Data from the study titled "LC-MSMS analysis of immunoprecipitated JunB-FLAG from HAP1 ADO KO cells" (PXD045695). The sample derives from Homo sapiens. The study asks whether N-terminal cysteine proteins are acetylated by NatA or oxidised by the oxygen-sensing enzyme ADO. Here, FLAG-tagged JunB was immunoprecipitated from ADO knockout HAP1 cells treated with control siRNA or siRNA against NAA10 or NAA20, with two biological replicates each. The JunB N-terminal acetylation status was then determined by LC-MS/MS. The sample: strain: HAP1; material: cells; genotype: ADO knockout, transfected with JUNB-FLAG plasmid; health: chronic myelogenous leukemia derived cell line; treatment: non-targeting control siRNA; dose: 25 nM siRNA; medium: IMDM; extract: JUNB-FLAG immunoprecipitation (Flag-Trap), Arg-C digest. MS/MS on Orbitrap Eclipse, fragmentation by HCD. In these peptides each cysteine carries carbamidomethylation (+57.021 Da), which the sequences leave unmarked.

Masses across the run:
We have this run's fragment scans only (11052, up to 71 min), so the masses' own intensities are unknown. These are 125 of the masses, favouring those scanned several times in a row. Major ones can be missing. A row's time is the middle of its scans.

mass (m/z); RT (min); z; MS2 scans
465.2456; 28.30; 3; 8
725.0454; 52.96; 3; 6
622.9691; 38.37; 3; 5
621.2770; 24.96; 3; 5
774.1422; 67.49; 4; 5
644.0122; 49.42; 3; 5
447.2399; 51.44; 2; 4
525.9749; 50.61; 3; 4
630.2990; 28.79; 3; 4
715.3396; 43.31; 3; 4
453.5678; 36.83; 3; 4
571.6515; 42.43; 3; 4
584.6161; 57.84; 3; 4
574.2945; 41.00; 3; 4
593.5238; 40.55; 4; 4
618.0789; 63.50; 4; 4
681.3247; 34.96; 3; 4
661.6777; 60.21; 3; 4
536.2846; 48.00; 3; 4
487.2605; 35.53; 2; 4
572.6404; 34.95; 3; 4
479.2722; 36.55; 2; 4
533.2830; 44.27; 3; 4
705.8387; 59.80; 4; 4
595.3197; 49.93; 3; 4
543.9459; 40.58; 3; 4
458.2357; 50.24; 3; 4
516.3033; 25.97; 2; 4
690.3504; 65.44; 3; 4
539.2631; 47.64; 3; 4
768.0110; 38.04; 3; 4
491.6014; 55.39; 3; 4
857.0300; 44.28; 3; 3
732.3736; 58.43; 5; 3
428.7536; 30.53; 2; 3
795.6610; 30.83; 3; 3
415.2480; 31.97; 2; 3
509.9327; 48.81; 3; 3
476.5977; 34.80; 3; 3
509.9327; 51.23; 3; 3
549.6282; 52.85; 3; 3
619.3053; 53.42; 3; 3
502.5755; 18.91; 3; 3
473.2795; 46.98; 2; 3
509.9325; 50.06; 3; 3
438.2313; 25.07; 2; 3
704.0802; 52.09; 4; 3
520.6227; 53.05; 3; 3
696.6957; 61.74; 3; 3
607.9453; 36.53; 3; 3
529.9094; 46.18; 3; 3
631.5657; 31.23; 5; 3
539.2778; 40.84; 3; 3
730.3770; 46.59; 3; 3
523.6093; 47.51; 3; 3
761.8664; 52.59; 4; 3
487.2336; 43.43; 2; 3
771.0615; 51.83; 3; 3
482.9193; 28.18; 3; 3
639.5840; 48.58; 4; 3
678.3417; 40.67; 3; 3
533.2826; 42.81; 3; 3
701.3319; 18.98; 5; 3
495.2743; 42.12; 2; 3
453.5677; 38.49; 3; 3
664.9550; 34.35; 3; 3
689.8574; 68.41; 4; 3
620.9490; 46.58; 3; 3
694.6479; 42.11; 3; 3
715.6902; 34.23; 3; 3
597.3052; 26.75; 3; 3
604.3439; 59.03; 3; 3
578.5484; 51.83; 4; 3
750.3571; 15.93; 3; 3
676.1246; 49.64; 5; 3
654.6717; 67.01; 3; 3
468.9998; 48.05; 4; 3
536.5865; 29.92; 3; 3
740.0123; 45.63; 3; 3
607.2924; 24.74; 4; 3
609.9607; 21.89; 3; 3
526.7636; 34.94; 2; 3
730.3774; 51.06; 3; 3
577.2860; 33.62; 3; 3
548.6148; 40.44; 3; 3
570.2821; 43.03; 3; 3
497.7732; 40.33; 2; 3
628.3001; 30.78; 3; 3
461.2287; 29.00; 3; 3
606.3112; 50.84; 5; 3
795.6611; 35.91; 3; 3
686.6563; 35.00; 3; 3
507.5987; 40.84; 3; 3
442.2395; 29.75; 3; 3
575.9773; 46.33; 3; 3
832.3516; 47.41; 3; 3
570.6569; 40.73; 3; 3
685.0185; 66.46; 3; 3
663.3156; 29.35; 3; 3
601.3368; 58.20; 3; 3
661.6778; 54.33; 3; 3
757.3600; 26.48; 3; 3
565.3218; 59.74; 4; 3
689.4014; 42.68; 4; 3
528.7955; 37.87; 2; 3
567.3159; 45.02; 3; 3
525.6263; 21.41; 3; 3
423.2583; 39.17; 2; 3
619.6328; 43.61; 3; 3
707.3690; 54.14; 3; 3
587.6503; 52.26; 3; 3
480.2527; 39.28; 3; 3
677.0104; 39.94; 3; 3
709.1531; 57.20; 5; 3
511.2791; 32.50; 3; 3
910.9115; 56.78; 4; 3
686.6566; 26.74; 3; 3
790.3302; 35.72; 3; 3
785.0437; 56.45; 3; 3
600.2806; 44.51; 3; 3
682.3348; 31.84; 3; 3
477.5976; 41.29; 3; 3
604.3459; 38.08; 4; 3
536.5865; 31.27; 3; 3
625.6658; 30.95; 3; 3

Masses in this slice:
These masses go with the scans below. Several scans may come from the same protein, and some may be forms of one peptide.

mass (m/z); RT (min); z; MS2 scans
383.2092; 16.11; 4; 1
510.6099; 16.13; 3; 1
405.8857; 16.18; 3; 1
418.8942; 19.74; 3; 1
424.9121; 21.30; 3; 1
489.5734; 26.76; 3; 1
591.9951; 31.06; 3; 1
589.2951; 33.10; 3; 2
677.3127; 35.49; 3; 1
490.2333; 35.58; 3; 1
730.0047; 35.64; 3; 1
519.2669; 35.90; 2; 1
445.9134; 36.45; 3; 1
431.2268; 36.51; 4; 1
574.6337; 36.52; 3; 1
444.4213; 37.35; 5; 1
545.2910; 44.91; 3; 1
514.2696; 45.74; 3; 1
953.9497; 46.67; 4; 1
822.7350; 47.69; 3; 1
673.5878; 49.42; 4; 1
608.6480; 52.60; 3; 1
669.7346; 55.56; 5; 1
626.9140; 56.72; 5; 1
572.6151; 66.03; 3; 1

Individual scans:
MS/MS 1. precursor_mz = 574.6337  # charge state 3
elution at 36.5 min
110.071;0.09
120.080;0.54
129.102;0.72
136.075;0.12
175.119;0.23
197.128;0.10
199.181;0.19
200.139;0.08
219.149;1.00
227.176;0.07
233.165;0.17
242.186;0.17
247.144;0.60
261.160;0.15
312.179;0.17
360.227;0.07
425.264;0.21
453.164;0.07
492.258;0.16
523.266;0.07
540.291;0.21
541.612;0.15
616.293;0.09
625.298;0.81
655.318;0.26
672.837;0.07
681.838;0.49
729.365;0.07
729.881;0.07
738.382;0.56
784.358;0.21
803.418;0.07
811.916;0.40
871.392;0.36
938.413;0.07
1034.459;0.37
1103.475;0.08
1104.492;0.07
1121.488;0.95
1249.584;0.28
Likeliest peptide: VFIIKSYSEDDIHR (near certain)
From: YTH domain-containing family protein 2 (YTHDF2, Q9Y5A9) (or a close relative)
Ions assigned:
110.071: imm. H
120.080: imm. F
136.075: imm. Y
175.119: y1
199.181: internal II-CO
219.149: a2
227.176: internal II
233.165: internal FI-CO
242.186: internal IK
247.144: b2
261.160: internal FI
312.179: y2
360.227: b3
425.264: y3
523.266: y4-NH3
540.291: y4
541.612: y13³⁺
616.293: y10-H2O²⁺
625.298: y10²⁺
655.318: y5
672.837: y11-H2O²⁺
681.838: y11²⁺
738.382: y12²⁺
784.358: y6
811.916: y13²⁺
871.392: y7
1034.459: y8
1103.475: y9-H2O
1121.488: y9
1249.584: y10

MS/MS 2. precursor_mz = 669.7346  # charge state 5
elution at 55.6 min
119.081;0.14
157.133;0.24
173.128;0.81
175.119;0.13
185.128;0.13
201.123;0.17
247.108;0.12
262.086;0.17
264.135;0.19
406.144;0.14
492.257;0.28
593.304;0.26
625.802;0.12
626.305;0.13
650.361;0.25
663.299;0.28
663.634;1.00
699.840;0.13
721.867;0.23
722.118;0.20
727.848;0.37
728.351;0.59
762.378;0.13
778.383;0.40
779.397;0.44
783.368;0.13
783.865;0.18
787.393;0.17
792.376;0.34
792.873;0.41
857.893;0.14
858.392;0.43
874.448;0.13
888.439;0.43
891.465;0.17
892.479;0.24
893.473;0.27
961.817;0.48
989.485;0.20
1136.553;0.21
Likeliest peptide: TVTCPMSGKPLRMSDLTPVHFTPLDSSVDR (toss-up)
From: Nitric oxide synthase-interacting protein (NOSIP, Q9Y314), if the peptide is right
Ions assigned:
173.128: a2
175.119: y1
201.123: b2
888.439: y8
961.817: y26³⁺
989.485: y9
1136.553: y10
Probable second peptide in the scan: ALSQGVESVKKEIDDSVLGQTGPYR [z=4] - b2 185.128, y4 492.257, y5 593.304, y7 778.383, y8 891.465

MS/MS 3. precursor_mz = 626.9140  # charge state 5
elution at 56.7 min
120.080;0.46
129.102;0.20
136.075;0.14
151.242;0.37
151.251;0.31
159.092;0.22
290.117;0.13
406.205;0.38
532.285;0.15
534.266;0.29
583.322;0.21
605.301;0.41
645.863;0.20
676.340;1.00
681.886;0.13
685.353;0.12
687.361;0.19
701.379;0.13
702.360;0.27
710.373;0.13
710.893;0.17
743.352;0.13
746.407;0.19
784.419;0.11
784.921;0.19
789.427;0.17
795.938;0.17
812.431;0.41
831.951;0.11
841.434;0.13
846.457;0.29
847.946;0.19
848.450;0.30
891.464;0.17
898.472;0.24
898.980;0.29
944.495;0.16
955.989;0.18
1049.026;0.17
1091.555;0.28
Likeliest peptide: KWTGTQFGQWDTAGFENEDQKLKFLR (very likely)
From: Lysine-rich nucleolar protein 1 (KNOP1, Q1ED39)
Ions assigned:
120.080: imm. F
159.092: imm. W
645.863: y10²⁺
701.379: y11-H2O²⁺
702.360: b6
812.431: y13²⁺
847.946: y14²⁺
848.450: y14²⁺ 13C
898.472: y15²⁺
898.980: y15²⁺ 13C
955.989: y16²⁺
1049.026: y17²⁺
Probable second peptide in the scan: GMTVEGLKQFIAAQGSSR [z=3] - b3 290.117, y4 406.205, y5 534.266, y6 605.301, y7 676.340, y8 789.427, b9 944.495, b10 1091.555

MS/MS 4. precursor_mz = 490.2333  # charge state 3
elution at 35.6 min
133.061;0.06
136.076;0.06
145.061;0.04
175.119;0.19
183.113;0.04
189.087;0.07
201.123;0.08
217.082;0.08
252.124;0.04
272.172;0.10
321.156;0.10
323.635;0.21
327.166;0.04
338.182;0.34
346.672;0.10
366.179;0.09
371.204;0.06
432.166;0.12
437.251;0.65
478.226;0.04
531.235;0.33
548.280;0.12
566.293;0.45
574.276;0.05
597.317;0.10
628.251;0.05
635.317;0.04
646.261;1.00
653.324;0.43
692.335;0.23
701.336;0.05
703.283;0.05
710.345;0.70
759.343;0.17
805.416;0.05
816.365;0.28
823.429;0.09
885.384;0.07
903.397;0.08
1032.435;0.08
Likeliest peptide: DCRVDLGSEVYR (near certain)
From: PDZ and LIM domain protein 4 (PDLIM4, P50479)
Ions assigned:
136.076: imm. Y
145.061: internal GS
175.119: y1
189.087: internal SE-CO
217.082: internal SE
321.156: y2-NH3
323.635: b5²⁺
327.166: y5²⁺
338.182: y2
346.672: y6-H2O²⁺
371.204: internal RVD
432.166: b3
437.251: y3
531.235: b4
548.280: y4-H2O
566.293: y4
597.317: y10²⁺
628.251: b5-H2O
635.317: y5-H2O
646.261: b5
653.324: y5
692.335: y6-H2O
710.345: y6
759.343: b6
805.416: y7-H2O
816.365: b7
823.429: y7
885.384: b8-H2O
903.397: b8
1032.435: b9

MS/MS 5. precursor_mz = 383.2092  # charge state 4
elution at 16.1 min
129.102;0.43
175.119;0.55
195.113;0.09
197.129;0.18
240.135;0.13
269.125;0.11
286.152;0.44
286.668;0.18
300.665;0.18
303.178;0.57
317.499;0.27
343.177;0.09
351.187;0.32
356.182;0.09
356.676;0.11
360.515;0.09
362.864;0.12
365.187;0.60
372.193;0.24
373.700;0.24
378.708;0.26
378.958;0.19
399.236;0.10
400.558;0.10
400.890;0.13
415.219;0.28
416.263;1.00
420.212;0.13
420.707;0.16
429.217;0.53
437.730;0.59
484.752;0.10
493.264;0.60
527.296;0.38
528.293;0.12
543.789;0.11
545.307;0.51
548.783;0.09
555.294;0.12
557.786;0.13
Likeliest peptide: GTRREEQKELQR (near certain)
From: Nitric oxide synthase-interacting protein (NOSIP, Q9Y314)
Ions assigned:
175.119: y1
286.152: y2-NH3
300.665: b5²⁺
303.178: y2
356.182: b6-H2O²⁺
356.676: b6-NH3²⁺
365.187: b6²⁺
372.193: b9³⁺
378.708: precursor-H2O⁴⁺
378.958: precursor-NH3⁴⁺
399.236: y3-NH3
416.263: y3
420.212: b7-H2O²⁺
420.707: b7-NH3²⁺
429.217: b7²⁺
484.752: b8-NH3²⁺
493.264: b8²⁺
527.296: y4-H2O
545.307: y4
548.783: b9-H2O²⁺
557.786: b9²⁺

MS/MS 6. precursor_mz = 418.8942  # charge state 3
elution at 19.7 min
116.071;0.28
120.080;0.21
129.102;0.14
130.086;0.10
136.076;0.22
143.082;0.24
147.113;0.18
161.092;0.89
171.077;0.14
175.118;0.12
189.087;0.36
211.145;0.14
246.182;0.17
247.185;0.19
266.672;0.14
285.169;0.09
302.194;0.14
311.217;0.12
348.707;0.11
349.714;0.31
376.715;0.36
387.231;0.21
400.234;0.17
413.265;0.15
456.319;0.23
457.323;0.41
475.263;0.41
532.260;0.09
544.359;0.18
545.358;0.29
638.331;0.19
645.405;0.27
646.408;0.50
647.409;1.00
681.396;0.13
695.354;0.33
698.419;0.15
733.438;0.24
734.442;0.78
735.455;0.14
Likeliest peptide: RQKFGYSVNR (near certain)
From: Nucleolar protein 16 (NOP16, Q9Y3C1)
Ions assigned:
120.080: imm. F
136.076: imm. Y
175.118: y1
285.169: b2
413.265: b3
475.263: y4
638.331: y5
695.354: y6

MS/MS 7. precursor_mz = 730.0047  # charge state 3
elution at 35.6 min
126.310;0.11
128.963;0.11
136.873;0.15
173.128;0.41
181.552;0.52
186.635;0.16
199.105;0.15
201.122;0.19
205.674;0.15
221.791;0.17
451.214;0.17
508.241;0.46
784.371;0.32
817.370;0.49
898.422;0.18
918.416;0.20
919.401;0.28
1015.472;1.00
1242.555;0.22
Likeliest peptide: SLSNSNPDISGTPTSPDDEVR (very likely)
From: Dedicator of cytokinesis protein 7 (DOCK7, Q96N67)
Ions assigned:
173.128: a2
201.122: b2
508.241: y9²⁺
784.371: y15-H2O²⁺
817.370: y7
918.416: y8
1015.472: b10
1242.555: y12-H2O

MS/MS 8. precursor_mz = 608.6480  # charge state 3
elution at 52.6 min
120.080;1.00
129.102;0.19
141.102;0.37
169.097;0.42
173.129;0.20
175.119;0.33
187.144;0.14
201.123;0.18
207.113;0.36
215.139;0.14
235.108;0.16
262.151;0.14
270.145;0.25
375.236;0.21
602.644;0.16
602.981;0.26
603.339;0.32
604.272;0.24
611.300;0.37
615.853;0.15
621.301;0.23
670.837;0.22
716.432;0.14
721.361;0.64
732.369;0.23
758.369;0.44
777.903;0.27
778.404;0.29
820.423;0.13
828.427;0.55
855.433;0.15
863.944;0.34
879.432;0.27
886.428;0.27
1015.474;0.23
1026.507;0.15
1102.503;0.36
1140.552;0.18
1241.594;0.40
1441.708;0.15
Likeliest peptide: PATLTVTNFFKQEGDR (near certain)
From: Dedicator of cytokinesis protein 7 (DOCK7, Q96N67)
Ions assigned:
120.080: imm. F
141.102: a2
169.097: b2
173.129: internal TV-CO
175.119: y1
187.144: internal TL-CO
201.123: internal TV
215.139: internal TL
270.145: b3
602.644: precursor-H2O³⁺
602.981: precursor-NH3³⁺
604.272: y5
621.301: y10²⁺
670.837: y11²⁺
721.361: y12²⁺
732.369: y6
777.903: y13²⁺
778.404: y13²⁺ 13C
828.427: y14²⁺
855.433: y15-NH3²⁺
863.944: y15²⁺
879.432: y7
1026.507: y8
1140.552: y9
1241.594: y10
1441.708: y12

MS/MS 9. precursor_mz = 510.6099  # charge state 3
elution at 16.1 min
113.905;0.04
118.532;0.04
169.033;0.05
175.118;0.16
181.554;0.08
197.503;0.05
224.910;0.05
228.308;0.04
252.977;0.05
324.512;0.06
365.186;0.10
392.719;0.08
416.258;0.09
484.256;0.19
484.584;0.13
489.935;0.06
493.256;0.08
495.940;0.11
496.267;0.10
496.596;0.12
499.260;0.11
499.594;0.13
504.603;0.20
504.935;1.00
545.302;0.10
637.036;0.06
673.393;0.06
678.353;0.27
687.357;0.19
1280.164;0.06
The same neutral mass as scan 5, at another charge and at about the same time. Shared peaks include scan 5's b6²⁺, b8²⁺, y1, y3 and y4.
Likeliest peptide: GTRREEQKELQR (very likely)
From: Nitric oxide synthase-interacting protein (NOSIP, Q9Y314)
Ions assigned:
175.118: y1
365.186: b6²⁺
392.719: y6-NH3²⁺
416.258: y3
484.256: b8-H2O²⁺
493.256: b8²⁺
504.603: precursor-H2O³⁺
504.935: precursor-NH3³⁺
545.302: y4
673.393: y5
678.353: b11²⁺

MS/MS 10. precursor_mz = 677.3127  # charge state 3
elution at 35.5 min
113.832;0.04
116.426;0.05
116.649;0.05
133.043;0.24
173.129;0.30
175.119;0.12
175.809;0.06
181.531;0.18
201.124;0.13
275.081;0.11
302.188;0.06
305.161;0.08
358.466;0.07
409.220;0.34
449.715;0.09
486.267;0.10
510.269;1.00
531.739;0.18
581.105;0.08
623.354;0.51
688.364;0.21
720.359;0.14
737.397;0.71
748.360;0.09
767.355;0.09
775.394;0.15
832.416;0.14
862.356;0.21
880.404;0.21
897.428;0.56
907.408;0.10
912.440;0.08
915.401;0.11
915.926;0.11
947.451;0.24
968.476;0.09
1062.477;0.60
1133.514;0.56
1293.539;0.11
Likeliest peptide: SLERTTSGDDACNLTSFR (near certain)
From: Dedicator of cytokinesis protein 7 (DOCK7, Q96N67)
Ions assigned:
133.043: imm. C(cam)
173.129: a2
175.119: y1
201.124: b2
275.081: internal CN
305.161: y2-NH3
409.220: y3
486.267: b4
510.269: y4
531.739: b10²⁺
623.354: y5
688.364: b6
720.359: y6-NH3
737.397: y6
775.394: b7
832.416: b8
880.404: y7-NH3
897.428: y7
915.401: y16²⁺
947.451: b9
968.476: y8
1062.477: b10
1133.514: b11
1293.539: b12

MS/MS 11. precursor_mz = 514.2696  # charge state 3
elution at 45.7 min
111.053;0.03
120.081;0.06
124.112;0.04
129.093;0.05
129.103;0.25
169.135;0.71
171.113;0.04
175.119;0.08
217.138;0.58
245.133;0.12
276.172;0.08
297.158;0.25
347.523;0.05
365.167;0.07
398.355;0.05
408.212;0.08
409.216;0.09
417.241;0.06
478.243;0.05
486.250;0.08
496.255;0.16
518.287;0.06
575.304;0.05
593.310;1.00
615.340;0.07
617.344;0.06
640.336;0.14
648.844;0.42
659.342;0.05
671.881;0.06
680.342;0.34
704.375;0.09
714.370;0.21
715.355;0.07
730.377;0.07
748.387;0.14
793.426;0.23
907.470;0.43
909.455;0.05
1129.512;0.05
Likeliest peptide: LMGGFKNLSPSFSR (near certain)
From: Lysine-rich nucleolar protein 1 (KNOP1, Q1ED39)
Ions assigned:
120.081: imm. F
175.119: y1
217.138: a2
245.133: b2
276.172: internal FK
297.158: y5²⁺
478.243: y4-H2O
496.255: y4
518.287: y9²⁺
575.304: y5-H2O
593.310: y5
640.336: b12²⁺
648.844: y12²⁺
680.342: y6
714.370: y13²⁺
730.377: b7-H2O
748.387: b7
793.426: y7
907.470: y8

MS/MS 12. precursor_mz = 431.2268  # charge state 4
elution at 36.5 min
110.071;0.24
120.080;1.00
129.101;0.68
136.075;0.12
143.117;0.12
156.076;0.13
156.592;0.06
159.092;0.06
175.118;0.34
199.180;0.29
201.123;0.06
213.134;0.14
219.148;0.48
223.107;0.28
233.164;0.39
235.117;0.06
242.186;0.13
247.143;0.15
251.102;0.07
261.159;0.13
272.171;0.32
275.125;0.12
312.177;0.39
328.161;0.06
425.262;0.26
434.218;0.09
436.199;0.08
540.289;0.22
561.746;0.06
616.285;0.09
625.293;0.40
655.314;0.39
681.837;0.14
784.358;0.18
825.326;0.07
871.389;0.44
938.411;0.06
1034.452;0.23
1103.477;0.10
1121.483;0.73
Same neutral mass as scan 1, in a different charge state and at about the same time. The peaks in common include scan 1's y4, y5, y6, y7, y8, y9, y10²⁺ and y11²⁺.
Likeliest peptide: VFIIKSYSEDDIHR (near certain)
From: YTH domain-containing family protein 2 (YTHDF2, Q9Y5A9) (or a close relative)
Ions assigned:
110.071: imm. H
120.080: imm. F
136.075: imm. Y
156.592: y2²⁺
175.118: y1
213.134: y3²⁺
219.148: a2
223.107: internal SY-CO
233.164: internal FI-CO
242.186: internal IK
247.143: b2
251.102: internal SY
261.159: internal FI
312.177: y2
328.161: y5²⁺
425.262: y3
436.199: y7²⁺
540.289: y4
616.285: y10-H2O²⁺
625.293: y10²⁺
655.314: y5
681.837: y11²⁺
784.358: y6
871.389: y7
1034.452: y8
1103.477: y9-H2O
1121.483: y9

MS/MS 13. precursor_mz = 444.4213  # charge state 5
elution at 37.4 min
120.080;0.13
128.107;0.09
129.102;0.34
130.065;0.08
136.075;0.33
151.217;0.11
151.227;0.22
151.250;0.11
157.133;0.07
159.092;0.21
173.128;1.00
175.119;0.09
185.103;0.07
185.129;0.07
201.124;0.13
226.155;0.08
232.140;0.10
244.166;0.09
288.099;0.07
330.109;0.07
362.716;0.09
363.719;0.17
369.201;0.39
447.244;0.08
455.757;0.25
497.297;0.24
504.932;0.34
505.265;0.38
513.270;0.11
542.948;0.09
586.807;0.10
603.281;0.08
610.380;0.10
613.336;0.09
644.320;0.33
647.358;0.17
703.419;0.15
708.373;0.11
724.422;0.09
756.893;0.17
Likeliest peptide: SINNYNPKDFDWNLKHGR (near certain)
From: YTH domain-containing family protein 2 (YTHDF2, Q9Y5A9)
Ions assigned:
120.080: imm. F
136.075: imm. Y
159.092: imm. W
173.128: a2
175.119: y1
185.103: y3²⁺
201.124: b2
226.155: internal PK
232.140: y2
362.716: y6²⁺
369.201: y3
447.244: y7-NH3²⁺
455.757: y7²⁺
497.297: y4
504.932: y12³⁺
505.265: y12³⁺ 13C
513.270: y8²⁺
542.948: y13³⁺
586.807: y9²⁺
603.281: internal PKDFD
610.380: y5
644.320: y10²⁺
708.373: y11²⁺
724.422: y6
756.893: y12²⁺

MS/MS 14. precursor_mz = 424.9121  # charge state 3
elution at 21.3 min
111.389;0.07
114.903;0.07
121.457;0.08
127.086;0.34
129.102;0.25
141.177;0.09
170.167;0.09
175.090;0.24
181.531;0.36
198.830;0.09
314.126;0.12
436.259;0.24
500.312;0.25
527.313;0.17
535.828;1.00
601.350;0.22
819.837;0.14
Likeliest peptide: AMAKLLREANR (very likely)
From: Hypoxia up-regulated protein 1 (HYOU1, Q9Y4L1)
Ions assigned:
175.090: a2
436.259: y7²⁺
500.312: y8²⁺
527.313: y9-NH3²⁺
535.828: y9²⁺
601.350: y10²⁺

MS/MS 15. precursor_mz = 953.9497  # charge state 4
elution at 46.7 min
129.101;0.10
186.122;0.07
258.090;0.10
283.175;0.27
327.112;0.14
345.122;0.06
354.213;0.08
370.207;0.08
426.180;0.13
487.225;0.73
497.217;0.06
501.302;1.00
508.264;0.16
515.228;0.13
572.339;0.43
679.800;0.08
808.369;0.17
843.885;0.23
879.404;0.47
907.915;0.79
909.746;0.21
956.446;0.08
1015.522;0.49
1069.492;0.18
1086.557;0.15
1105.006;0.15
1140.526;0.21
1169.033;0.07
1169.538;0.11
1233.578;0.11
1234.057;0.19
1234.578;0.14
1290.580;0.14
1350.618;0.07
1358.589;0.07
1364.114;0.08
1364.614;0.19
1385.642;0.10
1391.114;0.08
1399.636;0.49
Likeliest peptide: SRQDPGTDRTEDSGLAAGPPEAAGENFAPCSVAPGKSL (very likely)
From: FLYWCH family member 2 (FLYWCH2, Q96CP2)
Ions assigned:
186.122: internal GK
258.090: internal PC
283.175: internal PGK
327.112: internal PCS-H2O
345.122: internal PCS
354.213: internal APGK
370.207: internal PGKS
487.225: b4
501.302: y5
508.264: y10²⁺
515.228: internal PCSVA
572.339: y6
679.800: b12²⁺
808.369: b15²⁺
843.885: b16²⁺
879.404: b17²⁺
907.915: b18²⁺
909.746: b27³⁺
956.446: b19²⁺
1015.522: y10
1069.492: b21²⁺
1086.557: y11
1105.006: b22²⁺
1140.526: b23²⁺
1169.033: b24²⁺
1169.538: b24²⁺ 13C
1290.580: b26²⁺
1358.589: b12
1364.114: b27²⁺
1364.614: b27²⁺ 13C
1391.114: b28-NH3²⁺
1399.636: b28²⁺

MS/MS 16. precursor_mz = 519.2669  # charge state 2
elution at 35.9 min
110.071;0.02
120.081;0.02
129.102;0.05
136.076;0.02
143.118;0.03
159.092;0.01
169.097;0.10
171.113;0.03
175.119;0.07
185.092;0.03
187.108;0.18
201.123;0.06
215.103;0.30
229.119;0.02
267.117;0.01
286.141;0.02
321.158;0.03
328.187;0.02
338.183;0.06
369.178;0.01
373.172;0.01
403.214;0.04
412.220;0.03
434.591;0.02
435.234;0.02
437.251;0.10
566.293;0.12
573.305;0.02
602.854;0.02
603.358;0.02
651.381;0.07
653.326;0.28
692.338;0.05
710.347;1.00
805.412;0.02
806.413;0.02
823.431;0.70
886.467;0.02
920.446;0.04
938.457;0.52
Relative to scan 4, this peptide measures about 431.16 Da lighter. Recurring here: scan 4's y1, y2, y3, y4, y5, y6 and y7. Moved by the same mass: scan 4's b5 to 215.103 (b2 here), b6 to 328.187 (b3 here).
Likeliest peptide: VDLGSEVYR (near certain)
From: PDZ and LIM domain protein 4 (PDLIM4, P50479)
Ions assigned:
136.076: imm. Y
143.118: internal LG-CO
171.113: internal LG
175.119: y1
187.108: a2
201.123: internal DL-CO
215.103: b2
229.119: internal DL
286.141: internal DLG
321.158: y2-NH3
328.187: b3
338.183: y2
373.172: internal DLGS
403.214: y7-H2O²⁺
412.220: y7²⁺
437.251: y3
566.293: y4
653.326: y5
692.338: y6-H2O
710.347: y6
805.412: y7-H2O
823.431: y7
920.446: y8-H2O
938.457: y8

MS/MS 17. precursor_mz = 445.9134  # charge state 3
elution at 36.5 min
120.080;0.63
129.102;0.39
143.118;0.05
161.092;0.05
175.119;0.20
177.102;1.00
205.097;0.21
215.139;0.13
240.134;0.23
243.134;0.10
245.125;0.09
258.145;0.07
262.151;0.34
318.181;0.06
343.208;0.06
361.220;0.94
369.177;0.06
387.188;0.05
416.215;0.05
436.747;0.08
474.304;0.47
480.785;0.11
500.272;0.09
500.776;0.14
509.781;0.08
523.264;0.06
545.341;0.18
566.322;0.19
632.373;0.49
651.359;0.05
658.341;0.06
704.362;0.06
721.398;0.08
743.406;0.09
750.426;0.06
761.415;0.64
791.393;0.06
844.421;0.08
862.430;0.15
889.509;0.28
Likeliest peptide: GFLEKESAIVSR (near certain)
From: Nitric oxide synthase-interacting protein (NOSIP, Q9Y314)
Ions assigned:
120.080: imm. F
175.119: y1
177.102: a2
205.097: b2
215.139: internal LE-CO
240.134: internal EK-H2O
243.134: internal LE
245.125: y2-NH3
258.145: internal EK
262.151: y2
318.181: b3
343.208: y3-H2O
361.220: y3
369.177: internal EKE-H2O
387.188: internal EKE
416.215: internal KESA
436.747: y8-NH3²⁺
474.304: y4
500.272: internal LEKE
500.776: y9-H2O²⁺
509.781: y9²⁺
545.341: y5
566.322: y10²⁺
632.373: y6
704.362: b6
743.406: y7-H2O
761.415: y7
791.393: b7
844.421: b8-H2O
862.430: b8
889.509: y8

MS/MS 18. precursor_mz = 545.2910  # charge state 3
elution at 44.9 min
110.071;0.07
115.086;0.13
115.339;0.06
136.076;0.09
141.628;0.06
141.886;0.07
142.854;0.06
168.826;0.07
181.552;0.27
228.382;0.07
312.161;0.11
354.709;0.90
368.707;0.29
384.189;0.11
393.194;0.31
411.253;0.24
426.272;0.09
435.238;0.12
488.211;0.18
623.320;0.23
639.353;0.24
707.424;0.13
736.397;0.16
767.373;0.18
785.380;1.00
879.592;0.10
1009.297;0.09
Likeliest peptide: ISKFYPIPSLHSTGS (very likely)
From: STE20-like serine/threonine-protein kinase (SLK, Q9H2G2)
Ions assigned:
110.071: imm. H
136.076: imm. Y
368.707: b6²⁺
384.189: y8-H2O²⁺
393.194: y8²⁺
435.238: internal PSLH
488.211: y5
623.320: internal PSLHST
639.353: b5
767.373: y8-H2O
785.380: y8

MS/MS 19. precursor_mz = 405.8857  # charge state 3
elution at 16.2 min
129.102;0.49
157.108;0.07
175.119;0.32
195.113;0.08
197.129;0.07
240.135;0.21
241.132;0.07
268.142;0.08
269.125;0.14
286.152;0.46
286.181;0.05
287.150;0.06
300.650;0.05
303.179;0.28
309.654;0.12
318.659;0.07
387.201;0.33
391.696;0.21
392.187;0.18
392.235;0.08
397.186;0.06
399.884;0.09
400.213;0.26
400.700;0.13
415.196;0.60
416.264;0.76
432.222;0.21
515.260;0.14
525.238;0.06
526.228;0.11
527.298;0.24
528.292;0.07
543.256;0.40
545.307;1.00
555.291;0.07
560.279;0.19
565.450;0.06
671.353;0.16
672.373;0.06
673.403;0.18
Against scan 5, this peptide measures about 314.17 Da lighter. Recurring here: scan 5's y1, y2, y3 and y4. Moved by the same mass, divided by the ion's charge: scan 5's b9²⁺ to 400.700 (b6²⁺ here).
Likeliest peptide: REEQKELQR (near certain)
From: Nitric oxide synthase-interacting protein (NOSIP, Q9Y314)
Ions assigned:
157.108: y1-H2O
175.119: y1
268.142: b2-H2O
269.125: b2-NH3
286.152: b2
303.179: y2
387.201: a3
391.696: b6-H2O²⁺
392.187: b6-NH3²⁺
397.186: b3-H2O
399.884: precursor-H2O³⁺
400.213: precursor-NH3³⁺
400.700: b6²⁺
415.196: b3
416.264: y3
515.260: a4
526.228: b4-NH3
527.298: y4-H2O
543.256: b4
545.307: y4
671.353: b5
673.403: y5

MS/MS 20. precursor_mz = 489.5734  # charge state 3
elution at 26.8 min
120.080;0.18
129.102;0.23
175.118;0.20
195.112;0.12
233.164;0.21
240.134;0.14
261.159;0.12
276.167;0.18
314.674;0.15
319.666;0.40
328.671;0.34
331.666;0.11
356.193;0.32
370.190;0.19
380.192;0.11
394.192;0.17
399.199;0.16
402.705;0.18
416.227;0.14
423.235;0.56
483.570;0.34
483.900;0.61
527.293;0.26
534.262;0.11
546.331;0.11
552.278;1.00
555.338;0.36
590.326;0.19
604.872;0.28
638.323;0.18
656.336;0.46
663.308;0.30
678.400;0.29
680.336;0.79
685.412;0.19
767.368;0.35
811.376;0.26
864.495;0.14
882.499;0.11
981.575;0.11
Likeliest peptide: (+42.01)-AREKEMQEFTR (near certain)
From: HIRA-interacting protein 3 (HIRIP3, Q9BW71)
Ions assigned:
120.080: imm. F
175.118: y1
276.167: y2
319.666: b5-H2O²⁺
328.671: b5²⁺
331.666: y5-H2O²⁺
394.192: b6²⁺
399.199: b3
423.235: y3
483.570: precursor-H2O³⁺
483.900: precursor-NH3³⁺
527.293: b4
534.262: y4-H2O
552.278: y4
638.323: b5-H2O
656.336: b5
663.308: y5-NH3
680.336: y5
811.376: y6

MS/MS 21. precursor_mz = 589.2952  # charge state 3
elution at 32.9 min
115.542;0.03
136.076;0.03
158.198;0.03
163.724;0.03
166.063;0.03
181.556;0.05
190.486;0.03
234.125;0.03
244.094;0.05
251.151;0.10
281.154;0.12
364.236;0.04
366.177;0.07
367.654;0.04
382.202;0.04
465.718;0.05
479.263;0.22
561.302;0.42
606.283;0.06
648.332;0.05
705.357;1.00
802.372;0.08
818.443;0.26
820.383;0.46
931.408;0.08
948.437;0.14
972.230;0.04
Likeliest peptide: IHIDPEIQDGSPTTSR (near certain)
From: PDZ and LIM domain protein 4 (PDLIM4, P50479)
Ions assigned:
244.094: internal QD
251.151: b2
281.154: y5²⁺
364.236: b3
366.177: internal HID
465.718: y9-H2O²⁺
479.263: b4
561.302: y5
648.332: y6
705.357: b6
802.372: y8-H2O
818.443: b7
820.383: y8
931.408: y9-NH3
948.437: y9

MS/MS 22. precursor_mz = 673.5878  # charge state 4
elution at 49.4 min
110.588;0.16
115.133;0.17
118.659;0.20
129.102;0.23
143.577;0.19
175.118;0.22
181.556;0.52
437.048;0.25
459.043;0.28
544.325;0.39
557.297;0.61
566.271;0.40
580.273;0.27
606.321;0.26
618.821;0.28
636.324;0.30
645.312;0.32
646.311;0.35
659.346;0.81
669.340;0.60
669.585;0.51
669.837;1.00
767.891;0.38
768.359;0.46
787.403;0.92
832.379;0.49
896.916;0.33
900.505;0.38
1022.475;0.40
Likeliest peptide: SNREEMKFHEFVEKLQDIQQR (very likely)
From: Hypoxia-inducible factor 1-alpha inhibitor (HIF1AN, Q9NWT6)
Ions assigned:
143.577: y2-NH3²⁺
175.118: y1
544.325: y4
557.297: y13³⁺
580.273: b9²⁺
606.321: y14³⁺
659.346: y5
669.340: precursor-NH3⁴⁺
669.585: precursor-NH3⁴⁺ 13C
669.837: precursor-NH3⁴⁺ 13C2
787.403: y6
832.379: b13²⁺
900.505: y7
1022.475: b8

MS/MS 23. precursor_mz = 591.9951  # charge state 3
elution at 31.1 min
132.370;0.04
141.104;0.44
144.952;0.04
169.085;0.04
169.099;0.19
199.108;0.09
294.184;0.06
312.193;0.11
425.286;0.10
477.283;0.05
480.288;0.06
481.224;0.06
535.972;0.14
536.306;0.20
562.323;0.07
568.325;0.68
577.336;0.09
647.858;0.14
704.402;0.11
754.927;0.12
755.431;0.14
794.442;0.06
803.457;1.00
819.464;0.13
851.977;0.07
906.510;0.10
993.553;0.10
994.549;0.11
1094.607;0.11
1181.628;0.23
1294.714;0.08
Likeliest peptide: APPTLLSTSSGGKSTITR (near certain)
From: Smoothelin (SMTN, P53814)
Ions assigned:
141.104: a2
169.099: b2
199.108: internal PT
294.184: internal PTL-H2O
312.193: internal PTL
480.288: b5
535.972: y16³⁺
536.306: y16³⁺ 13C
568.325: y17³⁺
577.336: y5
647.858: y13²⁺
704.402: y14²⁺
754.927: y15²⁺
755.431: y15²⁺ 13C
794.442: y16-H2O²⁺
803.457: y16²⁺
851.977: y17²⁺
906.510: y9
993.553: y10
994.549: y10 13C
1181.628: y12
1294.714: y13

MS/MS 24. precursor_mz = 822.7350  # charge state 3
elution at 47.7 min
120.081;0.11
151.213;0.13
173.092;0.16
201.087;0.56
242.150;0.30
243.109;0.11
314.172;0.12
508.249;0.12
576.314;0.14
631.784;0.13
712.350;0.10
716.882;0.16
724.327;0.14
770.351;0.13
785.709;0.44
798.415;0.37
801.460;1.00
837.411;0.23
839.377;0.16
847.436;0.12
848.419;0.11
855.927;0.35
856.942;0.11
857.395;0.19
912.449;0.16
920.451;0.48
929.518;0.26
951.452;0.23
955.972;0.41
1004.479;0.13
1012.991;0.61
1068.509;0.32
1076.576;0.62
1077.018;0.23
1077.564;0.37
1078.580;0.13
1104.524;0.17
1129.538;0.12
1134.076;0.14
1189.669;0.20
Likeliest peptide: AEIQNAEDYNEIFQPKNSISR (near certain)
From: Katanin p80 WD40 repeat-containing subunit B1 (KATNB1, Q9BVA0)
Ions assigned:
120.081: imm. F
173.092: a2
201.087: b2
242.150: internal IQ
243.109: internal QN
314.172: b3
576.314: y5
716.882: y12²⁺
798.415: y13²⁺
801.460: y7
855.927: y14²⁺
920.451: y15²⁺
929.518: y8
955.972: y16²⁺
1004.479: y17-NH3²⁺
1012.991: y17²⁺
1068.509: y18-NH3²⁺
1077.018: y18²⁺
1189.669: y10

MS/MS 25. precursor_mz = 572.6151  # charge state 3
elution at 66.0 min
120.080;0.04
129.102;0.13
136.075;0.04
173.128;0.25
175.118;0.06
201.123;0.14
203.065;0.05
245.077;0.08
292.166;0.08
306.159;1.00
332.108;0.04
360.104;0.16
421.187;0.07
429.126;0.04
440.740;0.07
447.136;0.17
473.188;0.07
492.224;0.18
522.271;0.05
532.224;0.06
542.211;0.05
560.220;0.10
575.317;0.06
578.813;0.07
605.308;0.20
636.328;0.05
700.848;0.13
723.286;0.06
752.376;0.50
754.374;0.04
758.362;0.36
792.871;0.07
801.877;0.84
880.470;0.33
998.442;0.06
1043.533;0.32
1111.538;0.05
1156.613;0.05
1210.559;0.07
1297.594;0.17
Likeliest peptide: LSDEDLYKFLADMR (near certain)
From: Dedicator of cytokinesis protein 7 (DOCK7, Q96N67)
Ions assigned:
120.080: imm. F
136.075: imm. Y
173.128: a2
175.118: y1
201.123: b2
203.065: internal SD
245.077: internal DE
292.166: internal YK
306.159: y2
332.108: internal SDE
360.104: internal DED
421.187: y3
440.740: y7²⁺
447.136: internal SDED
473.188: internal DEDL
492.224: y4
522.271: y8²⁺
532.224: a5
542.211: b5-H2O
560.220: b5
578.813: y9²⁺
605.308: y5
636.328: y10²⁺
700.848: y11²⁺
752.376: y6
758.362: y12²⁺
792.871: y13-H2O²⁺
801.877: y13²⁺
880.470: y7
1043.533: y8
1111.538: b9
1156.613: y9

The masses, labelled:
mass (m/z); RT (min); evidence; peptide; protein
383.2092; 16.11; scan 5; GTRREEQKELQR; NOSIP
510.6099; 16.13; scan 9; GTRREEQKELQR; NOSIP
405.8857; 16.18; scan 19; REEQKELQR; NOSIP
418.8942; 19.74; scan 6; RQKFGYSVNR; NOP16
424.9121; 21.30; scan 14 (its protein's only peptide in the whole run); AMAKLLREANR; HYOU1 (rests on one peptide)
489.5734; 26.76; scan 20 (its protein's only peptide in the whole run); (+42.01)-AREKEMQEFTR; HIRIP3 (rests on one peptide)
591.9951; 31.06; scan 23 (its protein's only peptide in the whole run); APPTLLSTSSGGKSTITR; SMTN (rests on one peptide)
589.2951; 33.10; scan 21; IHIDPEIQDGSPTTSR; PDLIM4
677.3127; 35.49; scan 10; SLERTTSGDDACNLTSFR; DOCK7
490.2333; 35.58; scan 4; DCRVDLGSEVYR; PDLIM4
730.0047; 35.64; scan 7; SLSNSNPDISGTPTSPDDEVR; DOCK7
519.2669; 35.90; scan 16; VDLGSEVYR; PDLIM4
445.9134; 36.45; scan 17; GFLEKESAIVSR; NOSIP
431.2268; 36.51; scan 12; VFIIKSYSEDDIHR; YTHDF2 (or a close relative)
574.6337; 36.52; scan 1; VFIIKSYSEDDIHR; YTHDF2 (or a close relative)
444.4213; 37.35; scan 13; SINNYNPKDFDWNLKHGR; YTHDF2
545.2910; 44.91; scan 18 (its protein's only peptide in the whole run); ISKFYPIPSLHSTGS; SLK (rests on one peptide)
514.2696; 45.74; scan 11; LMGGFKNLSPSFSR; KNOP1
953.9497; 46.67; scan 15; SRQDPGTDRTEDSGLAAGPPEAAGENFAPCSVAPGKSL; FLYWCH2
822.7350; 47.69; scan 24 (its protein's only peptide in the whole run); AEIQNAEDYNEIFQPKNSISR; KATNB1 (rests on one peptide)
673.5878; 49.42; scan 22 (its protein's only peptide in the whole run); SNREEMKFHEFVEKLQDIQQR; HIF1AN (rests on one peptide)
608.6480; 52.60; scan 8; PATLTVTNFFKQEGDR; DOCK7
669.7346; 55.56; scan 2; TVTCPMSGKPLRMSDLTPVHFTPLDSSVDR (uncertain); NOSIP, if the peptide is right
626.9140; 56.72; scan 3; KWTGTQFGQWDTAGFENEDQKLKFLR; KNOP1
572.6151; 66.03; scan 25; LSDEDLYKFLADMR; DOCK7

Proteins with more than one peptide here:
- Scans 1, 12 and 13: 2 peptides of YTH domain-containing family protein 2 (YTHDF2, Q9Y5A9). These scans cover residues 394-425 of its 579 residues. 1 of the peptides could also come from a close relative.
- Scans 3 and 11: 2 peptides of Lysine-rich nucleolar protein 1 (KNOP1, Q1ED39). These scans cover residues 353-392 of its 458 residues.
- Scans 4, 16 and 21: 3 peptides of PDZ and LIM domain protein 4 (PDLIM4, P50479). These scans cover residues 102-117 and 181-192 of its 330 residues.
- Scans 5, 9, 17 and 19: 3 peptides of Nitric oxide synthase-interacting protein (NOSIP, Q9Y314). These scans cover residues 93-104 and 113-124 of its 301 residues. Scan 2 may belong here too.
- Scans 7, 8, 10 and 25: 4 peptides of Dedicator of cytokinesis protein 7 (DOCK7, Q96N67). These scans cover residues 446-493 and 896-916 of its 2140 residues.